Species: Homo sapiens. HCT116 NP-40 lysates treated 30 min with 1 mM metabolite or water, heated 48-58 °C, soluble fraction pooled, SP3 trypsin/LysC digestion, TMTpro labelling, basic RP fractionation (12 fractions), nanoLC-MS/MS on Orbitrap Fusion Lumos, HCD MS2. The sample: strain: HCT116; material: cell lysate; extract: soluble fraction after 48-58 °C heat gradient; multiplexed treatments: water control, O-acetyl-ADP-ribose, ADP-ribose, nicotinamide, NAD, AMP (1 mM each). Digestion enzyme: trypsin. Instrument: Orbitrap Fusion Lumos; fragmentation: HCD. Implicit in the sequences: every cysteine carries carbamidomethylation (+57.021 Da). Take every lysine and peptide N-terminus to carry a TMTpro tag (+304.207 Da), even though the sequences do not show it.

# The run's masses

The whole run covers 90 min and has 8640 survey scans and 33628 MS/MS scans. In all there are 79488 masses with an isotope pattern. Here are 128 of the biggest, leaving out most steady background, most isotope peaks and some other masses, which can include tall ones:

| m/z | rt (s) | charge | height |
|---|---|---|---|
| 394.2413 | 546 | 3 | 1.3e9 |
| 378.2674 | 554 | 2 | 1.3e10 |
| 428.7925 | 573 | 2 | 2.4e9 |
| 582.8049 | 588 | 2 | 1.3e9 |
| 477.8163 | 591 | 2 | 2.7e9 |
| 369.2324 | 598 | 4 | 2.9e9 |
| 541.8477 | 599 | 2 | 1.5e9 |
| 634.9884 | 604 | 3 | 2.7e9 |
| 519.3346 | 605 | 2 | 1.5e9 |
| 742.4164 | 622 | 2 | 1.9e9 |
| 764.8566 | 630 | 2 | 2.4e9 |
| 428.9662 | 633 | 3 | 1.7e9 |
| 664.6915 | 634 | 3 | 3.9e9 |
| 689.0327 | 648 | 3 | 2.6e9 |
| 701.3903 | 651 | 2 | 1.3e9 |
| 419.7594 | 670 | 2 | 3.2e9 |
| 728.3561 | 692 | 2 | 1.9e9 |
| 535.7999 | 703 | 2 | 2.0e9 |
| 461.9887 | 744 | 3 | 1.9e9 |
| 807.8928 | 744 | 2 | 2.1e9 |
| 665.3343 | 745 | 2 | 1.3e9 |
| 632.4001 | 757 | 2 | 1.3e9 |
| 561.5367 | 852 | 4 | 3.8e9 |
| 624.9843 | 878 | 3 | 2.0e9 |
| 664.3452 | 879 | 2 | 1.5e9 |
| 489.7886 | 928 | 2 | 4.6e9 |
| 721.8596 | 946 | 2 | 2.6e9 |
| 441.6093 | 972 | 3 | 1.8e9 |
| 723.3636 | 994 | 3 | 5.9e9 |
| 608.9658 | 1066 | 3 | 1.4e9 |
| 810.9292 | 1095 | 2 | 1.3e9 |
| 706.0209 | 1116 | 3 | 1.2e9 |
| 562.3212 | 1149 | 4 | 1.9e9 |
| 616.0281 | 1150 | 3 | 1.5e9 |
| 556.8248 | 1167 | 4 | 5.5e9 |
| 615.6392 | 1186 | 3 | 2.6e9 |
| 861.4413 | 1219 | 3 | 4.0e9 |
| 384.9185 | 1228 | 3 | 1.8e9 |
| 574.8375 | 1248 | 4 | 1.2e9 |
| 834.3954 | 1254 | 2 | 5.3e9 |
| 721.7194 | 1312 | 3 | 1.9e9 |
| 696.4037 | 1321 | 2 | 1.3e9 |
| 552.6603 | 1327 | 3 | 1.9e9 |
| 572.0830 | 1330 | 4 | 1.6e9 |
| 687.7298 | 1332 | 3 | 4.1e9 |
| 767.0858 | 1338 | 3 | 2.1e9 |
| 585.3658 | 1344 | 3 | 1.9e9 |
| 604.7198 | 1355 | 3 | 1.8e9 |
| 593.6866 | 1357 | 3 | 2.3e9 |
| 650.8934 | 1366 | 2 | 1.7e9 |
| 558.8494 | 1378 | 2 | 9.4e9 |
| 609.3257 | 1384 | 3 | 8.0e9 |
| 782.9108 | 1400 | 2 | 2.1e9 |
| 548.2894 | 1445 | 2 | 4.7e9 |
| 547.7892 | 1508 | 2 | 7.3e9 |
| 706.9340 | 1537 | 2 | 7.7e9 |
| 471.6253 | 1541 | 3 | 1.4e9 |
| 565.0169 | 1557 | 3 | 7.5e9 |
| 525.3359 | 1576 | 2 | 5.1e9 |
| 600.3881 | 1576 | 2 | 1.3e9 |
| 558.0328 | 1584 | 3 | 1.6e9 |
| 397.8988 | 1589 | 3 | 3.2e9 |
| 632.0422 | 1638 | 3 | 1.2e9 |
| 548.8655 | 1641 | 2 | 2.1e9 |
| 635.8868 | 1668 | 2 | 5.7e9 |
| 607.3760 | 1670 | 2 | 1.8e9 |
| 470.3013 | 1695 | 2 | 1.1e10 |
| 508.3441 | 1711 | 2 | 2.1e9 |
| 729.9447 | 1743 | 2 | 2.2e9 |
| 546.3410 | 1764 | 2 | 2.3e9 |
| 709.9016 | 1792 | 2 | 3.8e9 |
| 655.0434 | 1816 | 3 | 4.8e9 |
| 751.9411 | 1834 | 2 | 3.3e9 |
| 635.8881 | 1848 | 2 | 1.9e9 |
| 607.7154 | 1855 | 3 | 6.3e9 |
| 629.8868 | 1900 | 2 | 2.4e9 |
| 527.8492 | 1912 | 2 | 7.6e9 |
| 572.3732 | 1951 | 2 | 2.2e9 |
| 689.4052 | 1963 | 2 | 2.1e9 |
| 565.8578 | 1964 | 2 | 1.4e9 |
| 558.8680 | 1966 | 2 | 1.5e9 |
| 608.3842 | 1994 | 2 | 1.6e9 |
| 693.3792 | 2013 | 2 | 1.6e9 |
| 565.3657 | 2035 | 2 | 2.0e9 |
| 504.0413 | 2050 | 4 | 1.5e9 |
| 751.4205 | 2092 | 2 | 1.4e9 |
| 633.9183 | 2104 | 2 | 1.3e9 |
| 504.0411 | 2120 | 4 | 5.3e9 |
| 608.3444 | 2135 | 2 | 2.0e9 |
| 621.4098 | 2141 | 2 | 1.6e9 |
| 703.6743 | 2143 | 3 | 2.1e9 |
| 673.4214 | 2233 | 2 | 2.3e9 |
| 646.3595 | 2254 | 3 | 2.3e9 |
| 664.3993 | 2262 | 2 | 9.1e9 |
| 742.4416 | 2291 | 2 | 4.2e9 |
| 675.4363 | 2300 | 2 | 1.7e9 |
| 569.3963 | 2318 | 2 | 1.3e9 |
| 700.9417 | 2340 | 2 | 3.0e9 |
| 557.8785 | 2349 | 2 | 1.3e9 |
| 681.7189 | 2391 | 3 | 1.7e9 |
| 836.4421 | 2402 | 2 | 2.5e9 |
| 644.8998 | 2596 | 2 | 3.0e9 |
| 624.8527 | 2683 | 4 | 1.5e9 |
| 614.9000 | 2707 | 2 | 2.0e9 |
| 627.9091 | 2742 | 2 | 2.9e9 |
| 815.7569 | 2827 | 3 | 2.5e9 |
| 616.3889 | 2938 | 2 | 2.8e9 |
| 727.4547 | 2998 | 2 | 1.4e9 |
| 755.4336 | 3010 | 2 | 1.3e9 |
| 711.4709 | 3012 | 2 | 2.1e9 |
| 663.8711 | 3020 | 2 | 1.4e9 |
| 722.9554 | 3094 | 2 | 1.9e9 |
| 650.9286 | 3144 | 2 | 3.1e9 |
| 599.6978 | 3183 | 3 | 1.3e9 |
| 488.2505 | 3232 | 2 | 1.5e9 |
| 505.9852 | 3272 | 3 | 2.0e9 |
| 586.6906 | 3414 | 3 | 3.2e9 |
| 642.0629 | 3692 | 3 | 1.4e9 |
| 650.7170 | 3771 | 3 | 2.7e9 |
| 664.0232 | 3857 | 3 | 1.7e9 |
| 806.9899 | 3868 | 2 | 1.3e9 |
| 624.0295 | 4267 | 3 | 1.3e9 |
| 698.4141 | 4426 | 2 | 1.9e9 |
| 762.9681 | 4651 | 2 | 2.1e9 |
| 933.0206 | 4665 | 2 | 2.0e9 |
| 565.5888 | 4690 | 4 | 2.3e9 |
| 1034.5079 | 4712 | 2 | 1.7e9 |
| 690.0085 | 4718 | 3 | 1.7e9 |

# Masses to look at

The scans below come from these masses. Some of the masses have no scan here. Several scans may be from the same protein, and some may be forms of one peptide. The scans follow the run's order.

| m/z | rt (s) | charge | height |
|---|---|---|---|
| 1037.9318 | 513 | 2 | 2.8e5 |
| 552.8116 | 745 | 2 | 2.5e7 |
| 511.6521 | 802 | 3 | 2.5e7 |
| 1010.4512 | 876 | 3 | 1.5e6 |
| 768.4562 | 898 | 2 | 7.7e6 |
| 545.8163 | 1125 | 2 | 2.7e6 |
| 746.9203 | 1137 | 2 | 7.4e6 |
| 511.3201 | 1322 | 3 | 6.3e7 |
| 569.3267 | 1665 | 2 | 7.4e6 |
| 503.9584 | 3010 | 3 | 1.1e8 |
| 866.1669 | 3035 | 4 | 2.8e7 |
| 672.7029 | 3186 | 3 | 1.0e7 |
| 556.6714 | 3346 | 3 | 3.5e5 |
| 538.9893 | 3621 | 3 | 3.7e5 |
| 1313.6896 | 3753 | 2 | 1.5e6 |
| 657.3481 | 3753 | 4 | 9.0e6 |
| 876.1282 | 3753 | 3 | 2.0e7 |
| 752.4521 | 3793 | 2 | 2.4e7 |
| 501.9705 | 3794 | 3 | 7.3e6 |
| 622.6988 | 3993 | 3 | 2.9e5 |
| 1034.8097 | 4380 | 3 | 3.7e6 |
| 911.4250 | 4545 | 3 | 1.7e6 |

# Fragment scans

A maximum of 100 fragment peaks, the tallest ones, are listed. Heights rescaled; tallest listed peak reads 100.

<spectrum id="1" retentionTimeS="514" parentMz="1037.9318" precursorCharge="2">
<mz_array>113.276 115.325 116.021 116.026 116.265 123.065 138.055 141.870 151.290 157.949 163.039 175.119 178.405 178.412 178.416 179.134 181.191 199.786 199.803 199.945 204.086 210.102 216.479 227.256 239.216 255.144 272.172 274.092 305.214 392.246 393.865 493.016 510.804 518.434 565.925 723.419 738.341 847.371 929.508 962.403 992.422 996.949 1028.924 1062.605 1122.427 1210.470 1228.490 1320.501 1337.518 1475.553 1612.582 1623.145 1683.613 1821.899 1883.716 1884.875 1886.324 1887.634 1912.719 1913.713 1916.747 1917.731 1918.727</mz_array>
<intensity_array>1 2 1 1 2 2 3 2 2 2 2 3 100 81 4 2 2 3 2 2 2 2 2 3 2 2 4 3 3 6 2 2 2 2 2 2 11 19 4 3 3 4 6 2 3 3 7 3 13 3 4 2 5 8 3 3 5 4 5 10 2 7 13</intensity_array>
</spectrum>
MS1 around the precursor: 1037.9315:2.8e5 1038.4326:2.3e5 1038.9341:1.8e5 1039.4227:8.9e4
Sequences that fit:
1. SACDQSCDSCGPSSPR | 0.99
Peak assignments: 175.119 = y1; 255.144 = y2-NH3; 272.172 = y2; 305.214 = whole tag; 392.246 = b1; 738.341 = b4; 847.371 = y8; 962.403 = y9; 1028.924 = p-H2O^2; 1122.427 = y10; 1210.470 = b8-H2O; 1228.490 = b8; 1320.501 = y12-NH3; 1337.518 = y12; 1475.553 = b10; 1612.582 = y14; 1683.613 = y15; 1883.716 = b15-NH3

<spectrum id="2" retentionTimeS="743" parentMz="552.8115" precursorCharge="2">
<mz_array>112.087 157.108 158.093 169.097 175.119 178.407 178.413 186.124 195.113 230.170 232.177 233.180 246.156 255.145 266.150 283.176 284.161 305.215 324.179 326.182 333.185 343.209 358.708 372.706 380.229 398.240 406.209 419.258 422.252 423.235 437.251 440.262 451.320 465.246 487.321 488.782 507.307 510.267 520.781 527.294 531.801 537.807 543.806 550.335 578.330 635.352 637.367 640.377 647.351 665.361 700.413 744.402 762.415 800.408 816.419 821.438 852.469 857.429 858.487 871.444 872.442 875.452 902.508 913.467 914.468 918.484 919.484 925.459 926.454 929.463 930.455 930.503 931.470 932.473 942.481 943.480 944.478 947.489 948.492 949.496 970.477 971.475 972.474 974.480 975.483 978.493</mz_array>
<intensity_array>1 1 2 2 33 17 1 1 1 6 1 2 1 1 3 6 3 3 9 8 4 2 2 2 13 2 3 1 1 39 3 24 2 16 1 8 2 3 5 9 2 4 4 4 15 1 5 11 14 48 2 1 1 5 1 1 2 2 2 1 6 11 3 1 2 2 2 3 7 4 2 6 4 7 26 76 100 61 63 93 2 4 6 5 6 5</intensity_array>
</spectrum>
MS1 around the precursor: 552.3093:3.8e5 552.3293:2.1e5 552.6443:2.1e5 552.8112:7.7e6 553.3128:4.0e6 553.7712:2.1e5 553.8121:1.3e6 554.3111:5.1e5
Sequences that fit:
1. CISPPAR | 0.50
Peak assignments: 112.087 = immonium R-NH3; 157.108 = y1-H2O; 158.093 = y1-NH3; 175.119 = y1; 246.156 = y2; 255.145 = y5-H2O^2; 266.150 = int PPA; 305.215 = whole tag; 326.182 = y3-NH3; 343.209 = y3; 422.252 = y4-H2O; 423.235 = y4-NH3; 437.251 = a1; 440.262 = y4; 465.246 = b1; 510.267 = y5-NH3; 527.294 = y5; 543.806 = p-H2O^2; 550.335 = a2; 578.330 = b2; 637.367 = a3; 640.377 = y6; 647.351 = b3-H2O; 665.361 = b3; 744.402 = b4-H2O; 762.415 = b4; 902.508 = a6; 930.503 = b6

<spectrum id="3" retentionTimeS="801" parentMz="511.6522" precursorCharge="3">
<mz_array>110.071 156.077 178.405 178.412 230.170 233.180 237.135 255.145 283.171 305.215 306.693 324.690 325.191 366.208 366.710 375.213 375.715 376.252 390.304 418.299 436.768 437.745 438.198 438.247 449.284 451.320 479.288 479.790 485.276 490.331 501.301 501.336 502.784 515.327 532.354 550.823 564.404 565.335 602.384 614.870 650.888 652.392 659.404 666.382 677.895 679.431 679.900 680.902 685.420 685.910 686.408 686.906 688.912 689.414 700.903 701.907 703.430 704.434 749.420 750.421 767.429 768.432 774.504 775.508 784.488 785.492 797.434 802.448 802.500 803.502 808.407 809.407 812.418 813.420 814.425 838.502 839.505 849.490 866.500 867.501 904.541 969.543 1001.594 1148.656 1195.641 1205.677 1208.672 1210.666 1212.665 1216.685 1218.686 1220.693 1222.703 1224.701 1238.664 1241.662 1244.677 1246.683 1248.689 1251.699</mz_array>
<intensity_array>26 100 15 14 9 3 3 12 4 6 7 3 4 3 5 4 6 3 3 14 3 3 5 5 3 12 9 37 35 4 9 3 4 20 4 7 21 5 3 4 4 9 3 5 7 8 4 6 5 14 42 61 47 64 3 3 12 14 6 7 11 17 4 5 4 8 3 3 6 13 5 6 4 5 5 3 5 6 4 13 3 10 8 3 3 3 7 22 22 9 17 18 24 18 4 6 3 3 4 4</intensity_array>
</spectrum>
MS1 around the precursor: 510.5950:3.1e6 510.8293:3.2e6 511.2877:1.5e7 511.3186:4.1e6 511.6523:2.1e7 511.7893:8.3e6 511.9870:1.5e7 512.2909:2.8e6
Sequences that fit:
1. ARPPQDLK | 0.80
Peak assignments: 305.215 = whole tag; 306.693 = b3-NH3^2; 376.252 = b1; 451.320 = y1; 485.276 = b6^2; 501.301 = y6^2; 515.327 = b2-NH3; 532.354 = b2; 564.404 = y2; 679.431 = y3; 904.541 = y5; 969.543 = b6; 1001.594 = y6

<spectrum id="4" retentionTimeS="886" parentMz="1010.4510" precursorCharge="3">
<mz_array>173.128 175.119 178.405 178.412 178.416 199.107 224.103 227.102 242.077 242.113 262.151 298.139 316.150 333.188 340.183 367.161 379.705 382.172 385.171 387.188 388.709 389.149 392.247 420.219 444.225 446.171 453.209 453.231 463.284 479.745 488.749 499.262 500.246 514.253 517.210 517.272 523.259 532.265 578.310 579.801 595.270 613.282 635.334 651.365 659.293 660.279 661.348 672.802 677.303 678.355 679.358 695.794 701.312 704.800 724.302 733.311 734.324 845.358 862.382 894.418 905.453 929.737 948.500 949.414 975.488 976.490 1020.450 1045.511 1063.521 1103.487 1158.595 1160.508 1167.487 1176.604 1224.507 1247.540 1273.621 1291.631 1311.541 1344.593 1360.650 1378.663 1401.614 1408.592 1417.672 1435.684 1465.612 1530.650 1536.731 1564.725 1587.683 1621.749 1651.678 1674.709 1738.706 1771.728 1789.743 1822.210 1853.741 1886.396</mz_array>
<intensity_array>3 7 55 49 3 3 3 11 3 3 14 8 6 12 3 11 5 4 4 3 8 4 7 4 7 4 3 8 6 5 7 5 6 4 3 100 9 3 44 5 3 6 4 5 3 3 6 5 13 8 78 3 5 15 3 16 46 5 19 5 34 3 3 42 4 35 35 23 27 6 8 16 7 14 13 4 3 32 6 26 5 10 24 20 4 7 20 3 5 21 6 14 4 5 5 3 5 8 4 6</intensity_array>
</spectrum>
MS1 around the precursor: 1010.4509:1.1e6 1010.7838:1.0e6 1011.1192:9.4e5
Sequences that fit:
1. SADTPEASLDSGEGPSGM[Oxidation]ASQGCPSASR | 0.99
Peak assignments: 175.119 = y1; 199.107 = int TP; 224.103 = int GPS-H2O; 227.102 = int PE; 242.113 = int GPS; 262.151 = y2; 298.139 = int PEA; 316.150 = int SLD; 333.188 = y3; 385.171 = int ADTP; 387.188 = int ASLD; 389.149 = int PSGM[Oxidation]; 392.247 = b1; 420.219 = y4; 463.284 = b2; 499.262 = y5-H2O; 500.246 = y5-NH3; 517.272 = y5; 578.310 = b3; 613.282 = int PEASLD; 651.365 = a4; 659.293 = y6-H2O; 660.279 = y6-NH3; 661.348 = b4-H2O; 672.802 = y14-CH4SO^2; 677.303 = y6; 679.358 = b4; 695.794 = y14-H2O^2; 701.312 = y15-CH4SO^2; 704.800 = y14^2; 724.302 = y15-H2O^2; 733.311 = y15^2; 734.324 = y7; 845.358 = y8-NH3; 862.382 = y8; 905.453 = b6; 948.500 = a7; 949.414 = y9; 976.490 = b7; 1020.450 = y10; 1045.511 = b8-H2O; 1063.521 = b8; 1103.487 = y11-CH4SO; 1158.595 = b9-H2O; 1160.508 = y12-CH4SO; 1167.487 = y11; 1176.604 = b9; 1224.507 = y12; 1247.540 = y13-CH4SO; 1273.621 = b10-H2O; 1291.631 = b10; 1311.541 = y13; 1344.593 = y14-CH4SO; 1360.650 = b11-H2O; 1378.663 = b11; 1401.614 = y15-CH4SO; 1408.592 = y14; 1417.672 = b12-H2O; 1435.684 = b12; 1465.612 = y15; 1530.650 = y16-CH4SO; 1536.731 = a13; 1564.725 = b13; 1587.683 = y17-CH4SO; 1621.749 = b14; 1651.678 = y17; 1674.709 = y18-CH4SO; 1738.706 = y18; 1789.743 = y19-CH4SO; 1853.741 = y19

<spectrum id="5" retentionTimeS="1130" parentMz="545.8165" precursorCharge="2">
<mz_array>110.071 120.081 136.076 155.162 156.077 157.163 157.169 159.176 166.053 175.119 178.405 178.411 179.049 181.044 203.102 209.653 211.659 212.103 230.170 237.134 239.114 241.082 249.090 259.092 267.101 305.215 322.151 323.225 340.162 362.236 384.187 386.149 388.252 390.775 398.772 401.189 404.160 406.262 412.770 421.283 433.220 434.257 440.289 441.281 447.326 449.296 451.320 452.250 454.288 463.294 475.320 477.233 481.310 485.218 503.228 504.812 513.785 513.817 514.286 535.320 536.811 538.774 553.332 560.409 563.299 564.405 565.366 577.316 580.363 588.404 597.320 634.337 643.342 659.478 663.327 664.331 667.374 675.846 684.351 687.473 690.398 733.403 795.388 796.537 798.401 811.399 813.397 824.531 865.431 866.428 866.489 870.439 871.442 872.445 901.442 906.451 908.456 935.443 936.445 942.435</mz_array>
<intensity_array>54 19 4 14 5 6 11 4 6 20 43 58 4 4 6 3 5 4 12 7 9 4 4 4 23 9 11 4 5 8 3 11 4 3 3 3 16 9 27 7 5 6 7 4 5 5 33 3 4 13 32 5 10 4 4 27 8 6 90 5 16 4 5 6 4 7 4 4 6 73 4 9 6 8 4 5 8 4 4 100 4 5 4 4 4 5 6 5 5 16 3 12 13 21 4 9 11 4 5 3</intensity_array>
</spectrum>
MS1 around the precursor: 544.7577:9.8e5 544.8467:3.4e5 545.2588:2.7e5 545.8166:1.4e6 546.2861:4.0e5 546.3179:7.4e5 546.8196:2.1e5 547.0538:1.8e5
Sequences that fit: no reliable match

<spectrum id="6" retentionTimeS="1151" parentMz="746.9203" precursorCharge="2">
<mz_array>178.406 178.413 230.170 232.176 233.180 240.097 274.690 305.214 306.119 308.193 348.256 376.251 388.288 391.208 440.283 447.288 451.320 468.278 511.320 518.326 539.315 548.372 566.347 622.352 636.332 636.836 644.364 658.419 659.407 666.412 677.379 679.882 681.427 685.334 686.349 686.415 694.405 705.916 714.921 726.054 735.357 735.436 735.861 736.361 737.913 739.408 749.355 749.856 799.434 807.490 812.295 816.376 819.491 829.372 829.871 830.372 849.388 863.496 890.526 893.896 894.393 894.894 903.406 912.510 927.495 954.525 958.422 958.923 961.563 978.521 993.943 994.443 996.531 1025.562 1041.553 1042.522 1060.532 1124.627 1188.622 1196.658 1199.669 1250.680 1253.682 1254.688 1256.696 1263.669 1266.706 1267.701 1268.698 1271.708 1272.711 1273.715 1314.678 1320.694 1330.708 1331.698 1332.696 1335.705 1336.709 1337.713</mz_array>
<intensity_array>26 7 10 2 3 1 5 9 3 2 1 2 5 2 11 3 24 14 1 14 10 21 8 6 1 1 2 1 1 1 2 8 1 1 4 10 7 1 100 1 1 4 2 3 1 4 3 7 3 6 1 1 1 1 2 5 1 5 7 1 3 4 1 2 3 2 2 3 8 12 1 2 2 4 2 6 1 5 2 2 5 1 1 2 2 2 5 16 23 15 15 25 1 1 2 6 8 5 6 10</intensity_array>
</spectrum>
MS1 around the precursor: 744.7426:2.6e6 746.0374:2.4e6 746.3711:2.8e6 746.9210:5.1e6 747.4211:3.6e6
Sequences that fit:
1. YAM[Oxidation]LQDK | 0.99
Peak assignments: 305.214 = whole tag; 440.283 = a1; 451.320 = y1; 468.278 = b1; 511.320 = a2; 539.315 = b2; 566.347 = y2; 622.352 = b3-CH4SO; 677.379 = y3-NH3; 686.349 = b3; 694.405 = y3; 714.921 = p-CH4SO^2; 735.436 = b4-CH4SO; 737.913 = p-H2O^2; 799.434 = b4; 807.490 = y4; 863.496 = b5-CH4SO; 890.526 = y5-CH4SO; 927.495 = b5; 954.525 = y5; 961.563 = y6-CH4SO; 978.521 = b6-CH4SO; 1025.562 = y6; 1042.522 = b6

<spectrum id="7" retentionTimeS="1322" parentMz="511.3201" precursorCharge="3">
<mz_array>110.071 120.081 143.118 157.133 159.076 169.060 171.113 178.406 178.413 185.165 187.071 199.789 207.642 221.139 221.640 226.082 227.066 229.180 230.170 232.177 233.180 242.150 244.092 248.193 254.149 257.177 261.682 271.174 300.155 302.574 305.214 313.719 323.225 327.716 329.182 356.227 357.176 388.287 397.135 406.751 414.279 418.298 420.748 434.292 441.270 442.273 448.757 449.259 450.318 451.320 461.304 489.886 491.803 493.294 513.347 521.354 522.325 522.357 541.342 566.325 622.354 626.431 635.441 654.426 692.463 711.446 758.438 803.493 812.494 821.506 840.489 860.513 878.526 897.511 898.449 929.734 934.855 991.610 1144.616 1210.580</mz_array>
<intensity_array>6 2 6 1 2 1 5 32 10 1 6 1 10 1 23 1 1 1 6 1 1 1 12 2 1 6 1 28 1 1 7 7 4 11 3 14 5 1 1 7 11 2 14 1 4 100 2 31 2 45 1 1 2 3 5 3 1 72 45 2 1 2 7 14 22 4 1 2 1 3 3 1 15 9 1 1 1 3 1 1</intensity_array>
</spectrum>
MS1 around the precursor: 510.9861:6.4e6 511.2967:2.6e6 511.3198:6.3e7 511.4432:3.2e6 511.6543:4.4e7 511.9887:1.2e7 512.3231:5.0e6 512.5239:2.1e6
Sequences that fit:
1. HVLGEGLAK | 0.99
Peak assignments: 110.071 = immonium H; 143.118 = int LG-CO; 159.076 = int GE-CO; 169.060 = int GE-H2O; 171.113 = int LG; 187.071 = int GE; 221.640 = b1^2; 226.082 = int GEG-H2O; 242.150 = int GLA; 244.092 = int GEG; 261.682 = y2^2; 271.174 = b2^2; 300.155 = int LGE; 305.214 = whole tag; 327.716 = b3^2; 356.227 = b4^2; 357.176 = int LGEG; 414.279 = a1; 420.748 = b5^2; 434.292 = y1-NH3; 442.273 = b1; 449.259 = b6^2; 451.320 = y1; 513.347 = a2; 522.357 = y2; 541.342 = b2; 626.431 = a3; 635.441 = y3; 654.426 = b3; 692.463 = y4; 711.446 = b4; 803.493 = y5-H2O; 812.494 = a5; 821.506 = y5; 840.489 = b5; 860.513 = y6-H2O; 878.526 = y6; 897.511 = b6; 991.610 = y7

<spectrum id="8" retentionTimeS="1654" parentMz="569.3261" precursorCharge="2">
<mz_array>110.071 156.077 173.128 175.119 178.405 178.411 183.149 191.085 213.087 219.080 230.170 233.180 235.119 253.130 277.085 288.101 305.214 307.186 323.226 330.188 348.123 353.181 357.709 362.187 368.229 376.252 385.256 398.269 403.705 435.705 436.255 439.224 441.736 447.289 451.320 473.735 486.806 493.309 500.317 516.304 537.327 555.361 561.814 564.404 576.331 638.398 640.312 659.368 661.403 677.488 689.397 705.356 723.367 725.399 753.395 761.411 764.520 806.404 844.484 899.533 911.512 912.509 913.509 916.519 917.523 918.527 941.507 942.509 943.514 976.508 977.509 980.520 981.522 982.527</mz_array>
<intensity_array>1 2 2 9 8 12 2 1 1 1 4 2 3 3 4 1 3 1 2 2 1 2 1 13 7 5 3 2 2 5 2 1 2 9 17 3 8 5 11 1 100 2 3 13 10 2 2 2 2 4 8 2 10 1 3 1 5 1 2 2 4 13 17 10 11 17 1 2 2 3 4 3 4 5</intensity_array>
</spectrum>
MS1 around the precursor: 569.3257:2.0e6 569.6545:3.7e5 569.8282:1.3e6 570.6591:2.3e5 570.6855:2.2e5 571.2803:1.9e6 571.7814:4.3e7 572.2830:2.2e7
Sequences that fit:
1. MM[Oxidation]GIPIR | 0.80
2. M[Oxidation]MGIPIR | 0.10
Too few site-determining ions to place the modification firmly.
Peak assignments, assuming the first: 175.119 = y1; 305.214 = whole tag; 368.229 = y3-NH3; 385.256 = y3; 436.255 = b1; 537.327 = p-CH4SO^2; 555.361 = y5; 638.398 = y6-CH4SO; 640.312 = b3; 689.397 = b4-CH4SO; 725.399 = a4; 753.395 = b4; 899.533 = b6-CH4SO

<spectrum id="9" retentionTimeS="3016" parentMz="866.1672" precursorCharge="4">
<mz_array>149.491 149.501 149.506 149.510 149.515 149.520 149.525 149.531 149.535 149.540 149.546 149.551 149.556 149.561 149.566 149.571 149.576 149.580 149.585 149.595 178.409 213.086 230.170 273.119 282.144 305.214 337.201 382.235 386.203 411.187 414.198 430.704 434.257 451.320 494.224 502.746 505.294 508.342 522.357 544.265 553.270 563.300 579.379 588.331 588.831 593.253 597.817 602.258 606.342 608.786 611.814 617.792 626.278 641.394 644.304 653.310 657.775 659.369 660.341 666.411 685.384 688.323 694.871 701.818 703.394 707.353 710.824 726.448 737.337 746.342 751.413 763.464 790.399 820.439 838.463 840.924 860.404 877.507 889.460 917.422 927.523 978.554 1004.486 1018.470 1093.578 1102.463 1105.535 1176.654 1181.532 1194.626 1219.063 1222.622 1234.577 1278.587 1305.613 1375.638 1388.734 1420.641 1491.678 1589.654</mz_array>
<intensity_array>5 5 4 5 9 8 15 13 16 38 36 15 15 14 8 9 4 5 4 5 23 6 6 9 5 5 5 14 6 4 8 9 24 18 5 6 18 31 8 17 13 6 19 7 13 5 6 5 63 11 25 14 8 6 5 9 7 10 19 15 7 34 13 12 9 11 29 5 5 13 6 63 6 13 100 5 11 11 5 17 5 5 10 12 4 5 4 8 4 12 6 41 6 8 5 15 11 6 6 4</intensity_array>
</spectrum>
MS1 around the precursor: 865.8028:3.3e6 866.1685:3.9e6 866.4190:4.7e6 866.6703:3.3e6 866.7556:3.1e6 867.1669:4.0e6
Sequences that fit:
1. EEGSLS[Phospho]DTEADAVSGQLPDPTTNPSAGK | 0.95
Peak assignments: 273.119 = int SGQ; 305.214 = whole tag; 382.235 = y5^2; 386.203 = int SGQL; 411.187 = int PDPT; 414.198 = int PTTN; 434.257 = b1; 451.320 = y1; 508.342 = y2; 563.300 = b2; 579.379 = y3; 588.831 = y9^2; 626.278 = int PDPTTN; 666.411 = y4; 694.871 = y11^2; 707.353 = b4; 751.413 = y12^2; 763.464 = y5; 820.439 = b5; 877.507 = y6; 889.460 = b6-H3PO4; 978.554 = y7; 1004.486 = b7-H3PO4; 1102.463 = b7; 1105.535 = b8-H3PO4; 1176.654 = y9; 1234.577 = b9-H3PO4; 1305.613 = b10-H3PO4; 1388.734 = y11; 1420.641 = b11-H3PO4; 1491.678 = b12-H3PO4; 1589.654 = b12

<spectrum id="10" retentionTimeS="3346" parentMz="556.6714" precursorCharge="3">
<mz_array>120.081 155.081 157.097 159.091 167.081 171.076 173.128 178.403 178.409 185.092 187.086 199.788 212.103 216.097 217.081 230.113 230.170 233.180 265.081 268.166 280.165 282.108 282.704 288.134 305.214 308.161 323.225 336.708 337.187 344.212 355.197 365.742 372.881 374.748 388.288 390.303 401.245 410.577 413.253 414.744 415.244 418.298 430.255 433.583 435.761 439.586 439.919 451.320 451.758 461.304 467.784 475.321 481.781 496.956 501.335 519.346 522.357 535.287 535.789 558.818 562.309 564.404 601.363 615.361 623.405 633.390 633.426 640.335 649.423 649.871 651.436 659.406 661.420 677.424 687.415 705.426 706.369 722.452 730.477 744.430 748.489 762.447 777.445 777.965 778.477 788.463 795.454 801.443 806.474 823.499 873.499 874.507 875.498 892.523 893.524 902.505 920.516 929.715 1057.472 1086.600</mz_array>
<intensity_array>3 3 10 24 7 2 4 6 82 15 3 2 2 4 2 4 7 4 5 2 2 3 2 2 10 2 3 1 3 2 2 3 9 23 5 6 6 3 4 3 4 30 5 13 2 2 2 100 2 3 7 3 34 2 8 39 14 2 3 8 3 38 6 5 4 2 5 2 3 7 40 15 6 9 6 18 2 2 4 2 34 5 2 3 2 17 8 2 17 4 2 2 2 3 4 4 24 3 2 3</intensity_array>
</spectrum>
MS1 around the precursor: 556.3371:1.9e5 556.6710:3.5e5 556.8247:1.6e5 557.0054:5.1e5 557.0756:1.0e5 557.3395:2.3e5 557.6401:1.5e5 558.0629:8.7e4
Sequences that fit:
1. LTWTNPSIK | 0.99
Peak assignments: 157.097 = int PS-CO; 159.091 = immonium W; 167.081 = int PS-H2O; 185.092 = int PS; 212.103 = int NP; 216.097 = int TN; 282.704 = y2^2; 288.134 = int TW; 305.214 = whole tag; 365.742 = y4-H2O^2; 374.748 = y4^2; 390.303 = a1; 418.298 = b1; 451.320 = y1; 501.335 = b2-H2O; 519.346 = b2; 564.404 = y2; 633.426 = y3-H2O; 651.436 = y3; 677.424 = a3; 687.415 = b3-H2O; 705.426 = b3; 730.477 = y4-H2O; 748.489 = y4; 778.477 = a4; 788.463 = b4-H2O; 806.474 = b4; 892.523 = a5; 902.505 = b5-H2O; 920.516 = b5; 1086.600 = b7-H2O

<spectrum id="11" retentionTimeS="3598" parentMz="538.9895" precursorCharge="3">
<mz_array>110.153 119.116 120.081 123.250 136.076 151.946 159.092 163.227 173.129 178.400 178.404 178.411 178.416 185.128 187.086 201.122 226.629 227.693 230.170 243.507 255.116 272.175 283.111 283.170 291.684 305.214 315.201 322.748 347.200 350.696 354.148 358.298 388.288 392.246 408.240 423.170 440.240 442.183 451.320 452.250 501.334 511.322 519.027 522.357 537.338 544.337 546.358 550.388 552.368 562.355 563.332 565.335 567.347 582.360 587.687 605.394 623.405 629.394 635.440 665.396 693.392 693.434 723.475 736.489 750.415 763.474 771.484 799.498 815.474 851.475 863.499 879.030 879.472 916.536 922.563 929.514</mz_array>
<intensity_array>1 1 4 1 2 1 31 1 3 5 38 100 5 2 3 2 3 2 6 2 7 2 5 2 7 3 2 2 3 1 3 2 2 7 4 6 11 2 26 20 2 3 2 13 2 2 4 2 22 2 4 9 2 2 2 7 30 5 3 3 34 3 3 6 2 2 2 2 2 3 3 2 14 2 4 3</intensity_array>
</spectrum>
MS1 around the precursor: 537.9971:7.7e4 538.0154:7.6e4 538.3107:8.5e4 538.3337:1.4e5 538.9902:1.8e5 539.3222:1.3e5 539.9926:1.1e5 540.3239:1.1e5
Sequences that fit:
1. M[Oxidation]LQWLATK | 0.99
Peak assignments: 159.092 = immonium W; 305.214 = whole tag; 451.320 = y1; 452.250 = b1; 501.334 = b2-CH4SO; 537.338 = a2; 552.368 = y2; 565.335 = b2; 582.360 = y7^2; 605.394 = y3-H2O; 623.405 = y3; 629.394 = b3-CH4SO; 665.396 = a3; 693.392 = b3; 736.489 = y4; 815.474 = b4-CH4SO; 851.475 = a4; 879.472 = b4; 922.563 = y5

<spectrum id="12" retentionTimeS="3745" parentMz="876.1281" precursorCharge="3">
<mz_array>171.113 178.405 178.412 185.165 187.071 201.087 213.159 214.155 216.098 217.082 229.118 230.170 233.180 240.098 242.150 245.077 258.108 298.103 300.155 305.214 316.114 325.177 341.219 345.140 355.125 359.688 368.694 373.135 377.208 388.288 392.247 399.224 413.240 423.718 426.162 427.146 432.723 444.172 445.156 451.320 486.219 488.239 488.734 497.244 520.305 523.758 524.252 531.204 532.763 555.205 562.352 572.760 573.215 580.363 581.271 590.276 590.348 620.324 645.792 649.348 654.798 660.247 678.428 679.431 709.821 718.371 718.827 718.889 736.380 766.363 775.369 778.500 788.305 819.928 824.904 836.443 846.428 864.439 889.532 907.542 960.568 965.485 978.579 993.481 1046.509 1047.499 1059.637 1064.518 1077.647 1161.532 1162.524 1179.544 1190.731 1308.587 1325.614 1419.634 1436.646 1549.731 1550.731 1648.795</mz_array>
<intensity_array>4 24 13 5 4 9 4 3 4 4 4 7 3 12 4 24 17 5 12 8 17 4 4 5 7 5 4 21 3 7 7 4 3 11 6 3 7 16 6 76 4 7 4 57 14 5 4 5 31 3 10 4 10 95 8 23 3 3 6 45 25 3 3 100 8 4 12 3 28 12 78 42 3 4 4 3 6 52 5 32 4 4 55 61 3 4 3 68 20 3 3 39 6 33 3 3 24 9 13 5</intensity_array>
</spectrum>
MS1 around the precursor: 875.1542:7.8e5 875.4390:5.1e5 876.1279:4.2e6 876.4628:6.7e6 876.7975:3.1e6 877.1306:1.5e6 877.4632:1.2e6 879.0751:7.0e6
Sequences that fit:
1. SQESQEADEQLVAEVVEK | 0.99
Peak assignments: 171.113 = int VA; 185.165 = int LV-CO; 187.071 = int AD; 201.087 = int EA; 213.159 = int LV; 214.155 = int QL-CO; 216.098 = int SQ; 217.082 = int ES; 229.118 = int EV; 240.098 = int QE-H2O; 242.150 = int QL; 245.077 = int DE; 258.108 = int QE; 298.103 = int EAD-H2O; 300.155 = int VAE; 305.214 = whole tag; 316.114 = int EAD; 341.219 = int QLV; 345.140 = int QES; 355.125 = int DEQ-H2O; 373.135 = int DEQ; 392.247 = b1; 399.224 = int VAEV; 413.240 = int LVAE; 444.172 = int QEAD; 445.156 = int EADE; 451.320 = y1; 486.219 = int DEQL; 520.305 = b2; 562.352 = y2-H2O; 580.363 = y2; 649.348 = b3; 679.431 = y3; 718.371 = b4-H2O; 736.380 = b4; 778.500 = y4; 836.443 = a5; 846.428 = b5-H2O; 864.439 = b5; 889.532 = y5-H2O; 907.542 = y5; 960.568 = y6-H2O; 965.485 = a6; 978.579 = y6; 993.481 = b6; 1046.509 = b7-H2O; 1047.499 = b7-NH3; 1059.637 = y7-H2O; 1064.518 = b7; 1077.647 = y7; 1161.532 = b8-H2O; 1162.524 = b8-NH3; 1179.544 = b8; 1190.731 = y8; 1308.587 = b9; 1436.646 = b10; 1549.731 = b11; 1550.731 = b11 13C; 1648.795 = b12

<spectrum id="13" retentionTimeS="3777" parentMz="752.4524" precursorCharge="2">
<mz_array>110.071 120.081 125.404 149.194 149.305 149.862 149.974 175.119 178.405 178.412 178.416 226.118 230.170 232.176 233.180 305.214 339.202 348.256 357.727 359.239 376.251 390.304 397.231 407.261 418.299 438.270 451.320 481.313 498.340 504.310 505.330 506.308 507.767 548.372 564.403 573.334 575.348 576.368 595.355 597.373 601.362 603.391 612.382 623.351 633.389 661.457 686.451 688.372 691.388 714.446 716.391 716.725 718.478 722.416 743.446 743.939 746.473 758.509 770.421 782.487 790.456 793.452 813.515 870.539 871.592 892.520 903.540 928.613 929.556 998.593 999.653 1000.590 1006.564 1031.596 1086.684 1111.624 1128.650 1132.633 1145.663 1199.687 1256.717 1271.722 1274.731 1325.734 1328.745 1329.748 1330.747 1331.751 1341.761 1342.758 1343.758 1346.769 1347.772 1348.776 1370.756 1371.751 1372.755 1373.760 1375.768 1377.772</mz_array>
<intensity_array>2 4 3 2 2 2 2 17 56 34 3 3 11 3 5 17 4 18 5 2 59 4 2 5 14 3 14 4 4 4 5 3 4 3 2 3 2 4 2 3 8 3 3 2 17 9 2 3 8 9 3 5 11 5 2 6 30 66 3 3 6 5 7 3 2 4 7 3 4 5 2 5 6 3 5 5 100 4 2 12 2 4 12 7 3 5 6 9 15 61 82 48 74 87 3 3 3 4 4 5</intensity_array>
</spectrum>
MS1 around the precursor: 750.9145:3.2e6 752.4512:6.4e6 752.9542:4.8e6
Sequences that fit:
1. APQLVGQFIAR | 0.99
Peak assignments: 120.081 = immonium F; 175.119 = y1; 305.214 = whole tag; 339.202 = int PQL; 348.256 = a1; 359.239 = y3; 376.251 = b1; 438.270 = int PQLV; 506.308 = y4; 601.362 = b3; 623.351 = int PQLVGQ; 686.451 = a4; 691.388 = y6; 714.446 = b4; 743.446 = p-H2O^2; 743.939 = p-NH3^2; 790.456 = y7; 813.515 = b5; 870.539 = b6; 903.540 = y8; 998.593 = b7; 1031.596 = y9; 1111.624 = y10-NH3; 1128.650 = y10; 1145.663 = b8

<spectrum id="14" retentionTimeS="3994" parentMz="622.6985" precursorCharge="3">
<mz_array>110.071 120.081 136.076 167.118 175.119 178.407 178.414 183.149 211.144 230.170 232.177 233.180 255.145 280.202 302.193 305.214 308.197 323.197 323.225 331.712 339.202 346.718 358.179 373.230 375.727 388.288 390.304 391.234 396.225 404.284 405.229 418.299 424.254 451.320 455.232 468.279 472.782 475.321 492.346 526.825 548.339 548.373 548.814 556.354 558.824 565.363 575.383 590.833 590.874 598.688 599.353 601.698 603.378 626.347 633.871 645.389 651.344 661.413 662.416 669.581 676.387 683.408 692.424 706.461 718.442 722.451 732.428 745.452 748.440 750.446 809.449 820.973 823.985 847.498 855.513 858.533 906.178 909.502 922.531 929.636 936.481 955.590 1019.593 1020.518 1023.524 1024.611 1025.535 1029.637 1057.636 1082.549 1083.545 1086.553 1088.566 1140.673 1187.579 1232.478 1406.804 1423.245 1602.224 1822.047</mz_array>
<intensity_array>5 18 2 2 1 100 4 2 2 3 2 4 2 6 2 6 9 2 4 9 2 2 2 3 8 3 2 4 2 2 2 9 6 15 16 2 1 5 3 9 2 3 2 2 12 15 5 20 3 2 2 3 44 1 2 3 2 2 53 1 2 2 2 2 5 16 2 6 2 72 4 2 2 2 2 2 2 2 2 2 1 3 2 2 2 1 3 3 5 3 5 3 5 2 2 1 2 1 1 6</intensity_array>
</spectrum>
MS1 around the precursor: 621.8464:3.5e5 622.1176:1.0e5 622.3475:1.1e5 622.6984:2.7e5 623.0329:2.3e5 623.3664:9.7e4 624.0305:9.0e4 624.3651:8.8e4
Sequences that fit:
1. LGQFPPLM[Oxidation]PNK | 0.99
Peak assignments: 120.081 = immonium F; 183.149 = int PL-CO; 211.144 = int PL; 305.214 = whole tag; 308.197 = int PPL; 323.197 = y3-NH3^2; 331.712 = y3^2; 358.179 = int PLM[Oxidation]; 373.230 = y4-CH4SO^2; 390.304 = a1; 405.229 = y4^2; 418.299 = b1; 451.320 = y1; 455.232 = int PPLM[Oxidation]; 475.321 = b2; 526.825 = y7-CH4SO^2; 548.339 = y2-NH3; 558.824 = y7^2; 565.363 = y2; 575.383 = a3; 603.378 = b3; 645.389 = y3-NH3; 662.416 = y3; 722.451 = a4; 745.452 = y4-CH4SO; 750.446 = b4; 809.449 = y4; 847.498 = b5; 858.533 = y5-CH4SO; 922.531 = y5; 955.590 = y6-CH4SO; 1019.593 = y6; 1029.637 = a7; 1057.636 = b7; 1140.673 = b8-CH4SO

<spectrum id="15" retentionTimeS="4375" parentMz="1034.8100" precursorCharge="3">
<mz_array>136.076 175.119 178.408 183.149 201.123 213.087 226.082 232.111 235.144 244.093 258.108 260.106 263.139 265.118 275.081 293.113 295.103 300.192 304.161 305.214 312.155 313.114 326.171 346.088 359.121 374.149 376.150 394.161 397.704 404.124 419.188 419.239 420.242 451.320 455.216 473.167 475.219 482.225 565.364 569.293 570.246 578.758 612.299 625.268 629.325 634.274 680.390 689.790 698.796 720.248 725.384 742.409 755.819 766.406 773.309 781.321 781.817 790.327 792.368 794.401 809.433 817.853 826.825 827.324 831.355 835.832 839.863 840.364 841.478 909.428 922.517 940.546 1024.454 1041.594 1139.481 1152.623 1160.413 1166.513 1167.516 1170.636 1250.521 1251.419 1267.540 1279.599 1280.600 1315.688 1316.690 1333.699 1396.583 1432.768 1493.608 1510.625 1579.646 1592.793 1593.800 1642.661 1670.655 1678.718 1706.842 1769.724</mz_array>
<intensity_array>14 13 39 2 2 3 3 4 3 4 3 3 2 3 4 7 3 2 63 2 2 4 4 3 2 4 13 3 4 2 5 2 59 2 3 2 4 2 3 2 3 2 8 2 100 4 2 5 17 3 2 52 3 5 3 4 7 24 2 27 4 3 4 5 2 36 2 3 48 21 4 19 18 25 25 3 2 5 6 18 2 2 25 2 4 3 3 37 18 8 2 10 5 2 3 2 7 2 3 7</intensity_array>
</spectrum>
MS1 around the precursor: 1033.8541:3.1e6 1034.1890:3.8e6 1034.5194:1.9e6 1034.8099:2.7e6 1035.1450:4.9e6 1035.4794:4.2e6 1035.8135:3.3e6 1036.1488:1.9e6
Sequences that fit:
1. DPNYDDDQENCVYETVVLPLDER | 0.99
Peak assignments: 136.076 = immonium Y; 175.119 = y1; 201.123 = int TV; 232.111 = int CV-CO; 235.144 = int VY-CO; 244.093 = int DQ; 258.108 = int QE; 260.106 = int CV; 263.139 = int VY; 265.118 = int YE-CO; 275.081 = int NC; 293.113 = int YE; 300.192 = int TVV; 304.161 = y2; 305.214 = whole tag; 326.171 = int PLD; 346.088 = int DDD; 359.121 = int DDQ; 374.149 = int NCV; 376.150 = int YET-H2O; 394.161 = int YET; 404.124 = int ENC; 419.188 = y3; 420.242 = b1; 455.216 = int PLDE; 612.299 = y5-NH3; 629.325 = y5; 720.248 = int PNYDDD; 725.384 = y6-NH3; 742.409 = y6; 766.406 = a4; 794.401 = b4; 841.478 = y7; 909.428 = b5; 940.546 = y8; 1024.454 = b6; 1041.594 = y9; 1139.481 = b7; 1152.623 = y10-H2O; 1170.636 = y10; 1250.521 = b8-NH3; 1267.540 = b8; 1315.688 = y11-H2O; 1316.690 = y11-H2O 13C; 1333.699 = y11; 1396.583 = b9; 1432.768 = y12; 1493.608 = b10-NH3; 1510.625 = b10; 1592.793 = y13; 1593.800 = y13 13C; 1642.661 = a11; 1670.655 = b11; 1706.842 = y14; 1769.724 = b12
Apparently also in the isolation window: NEDETSADLVETINENVIEDNK (3+), giving 451.320 = y1; 565.364 = y2; 680.390 = y3; 792.368 = b4; 809.433 = y4; 922.517 = y5; 1166.513 = b8; 1279.599 = b9

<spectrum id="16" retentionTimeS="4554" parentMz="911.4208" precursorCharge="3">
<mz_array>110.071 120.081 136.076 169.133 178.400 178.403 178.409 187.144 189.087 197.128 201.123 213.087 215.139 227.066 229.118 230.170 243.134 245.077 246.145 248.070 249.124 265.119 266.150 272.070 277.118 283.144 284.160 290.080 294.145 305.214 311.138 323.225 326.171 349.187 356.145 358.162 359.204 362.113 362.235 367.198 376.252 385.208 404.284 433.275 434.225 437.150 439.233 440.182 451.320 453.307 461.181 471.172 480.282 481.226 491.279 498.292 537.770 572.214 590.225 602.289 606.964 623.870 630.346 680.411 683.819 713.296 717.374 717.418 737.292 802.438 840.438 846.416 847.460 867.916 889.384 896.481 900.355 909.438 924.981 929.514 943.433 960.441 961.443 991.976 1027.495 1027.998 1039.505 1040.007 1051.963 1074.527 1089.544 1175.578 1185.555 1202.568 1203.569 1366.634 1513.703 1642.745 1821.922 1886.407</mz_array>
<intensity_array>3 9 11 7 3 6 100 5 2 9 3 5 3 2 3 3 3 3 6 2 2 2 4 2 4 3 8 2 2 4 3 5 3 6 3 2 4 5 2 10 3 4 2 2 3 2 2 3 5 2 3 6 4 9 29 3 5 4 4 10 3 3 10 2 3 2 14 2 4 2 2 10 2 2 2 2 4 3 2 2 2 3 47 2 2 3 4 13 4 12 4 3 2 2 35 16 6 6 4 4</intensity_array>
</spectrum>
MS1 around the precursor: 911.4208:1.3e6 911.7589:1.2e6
Sequences that fit:
1. GEPEEDLEYFECSNVPVSTIN | 0.99
Peak assignments: 120.081 = immonium F; 136.076 = immonium Y; 229.118 = y2-NH3; 246.145 = y2; 266.150 = int PVS-H2O; 284.160 = int PVS; 305.214 = whole tag; 356.145 = int EPE; 358.162 = int EDL; 362.113 = int CSN; 362.235 = b1; 385.208 = int PVST; 434.225 = y4; 437.150 = int FEC; 440.182 = int EYF; 461.181 = int CSNV; 471.172 = int PEED; 491.279 = b2; 498.292 = int PVSTI; 630.346 = y6; 713.296 = int PEEDLE; 717.374 = b4; 846.416 = b5; 943.433 = b6-H2O; 961.443 = b6; 1074.527 = b7; 1175.578 = a8; 1185.555 = b8-H2O; 1203.569 = b8; 1366.634 = b9; 1513.703 = b10; 1642.745 = b11

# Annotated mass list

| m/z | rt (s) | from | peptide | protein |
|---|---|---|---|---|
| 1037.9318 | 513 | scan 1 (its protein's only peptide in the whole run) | SACDQSCDSCGPSSPR | FRAS1 (rests on one peptide) |
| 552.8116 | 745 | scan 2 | CISPPAR (uncertain) | - |
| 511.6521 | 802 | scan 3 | ARPPQDLK (uncertain) | LRRC47, if the peptide is right |
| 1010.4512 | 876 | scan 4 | SADTPEASLDSGEGPSGM[Oxidation]ASQGCPSASR | DAXX |
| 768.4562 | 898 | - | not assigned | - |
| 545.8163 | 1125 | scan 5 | not assigned | - |
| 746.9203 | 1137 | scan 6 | YAM[Oxidation]LQDK | DAXX |
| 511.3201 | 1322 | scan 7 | HVLGEGLAK | HELZ |
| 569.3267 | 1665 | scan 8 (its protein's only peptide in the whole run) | MM[Oxidation]GIPIR (site uncertain) | THNSL1 (rests on one peptide) |
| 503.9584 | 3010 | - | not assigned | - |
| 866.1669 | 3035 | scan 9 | EEGSLS[Phospho]DTEADAVSGQLPDPTTNPSAGK | LRRC47 |
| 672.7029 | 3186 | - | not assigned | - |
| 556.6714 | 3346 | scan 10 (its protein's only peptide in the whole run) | LTWTNPSIK | IL6ST (rests on one peptide) |
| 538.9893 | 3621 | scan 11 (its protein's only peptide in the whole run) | M[Oxidation]LQWLATK | HMCES (rests on one peptide) |
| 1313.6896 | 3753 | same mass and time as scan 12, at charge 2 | SQESQEADEQLVAEVVEK | TACC1 |
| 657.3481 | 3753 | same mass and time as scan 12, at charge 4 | SQESQEADEQLVAEVVEK | TACC1 |
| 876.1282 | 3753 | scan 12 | SQESQEADEQLVAEVVEK | TACC1 |
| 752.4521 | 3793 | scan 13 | APQLVGQFIAR | PDCD4 |
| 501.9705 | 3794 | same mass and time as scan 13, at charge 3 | APQLVGQFIAR | PDCD4 |
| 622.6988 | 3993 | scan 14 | LGQFPPLM[Oxidation]PNK | HELZ |
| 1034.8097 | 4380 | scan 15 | DPNYDDDQENCVYETVVLPLDER | PDCD4 |
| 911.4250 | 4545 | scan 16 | GEPEEDLEYFECSNVPVSTIN | TACC1 |

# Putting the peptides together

- Scans 4 and 6: 2 peptides of Death domain-associated protein 6 (DAXX, Q9UER7). These scans cover residues 379-385 and 405-432 of its 740 residues.
- Scans 7 and 14: 2 peptides of Probable helicase with zinc finger domain (HELZ, P42694). These scans cover residues 82-90 and 1863-1873 of its 1942 residues.
- Scans 12 and 16: 2 peptides of Transforming acidic coiled-coil-containing protein 1 (TACC1, O75410). These scans cover residues 91-108 and 525-545 of its 805 residues.
- Scans 13 and 15: 2 peptides of Programmed cell death protein 4 (PDCD4, Q53EL6). These scans cover residues 140-162 and 257-267 of its 469 residues.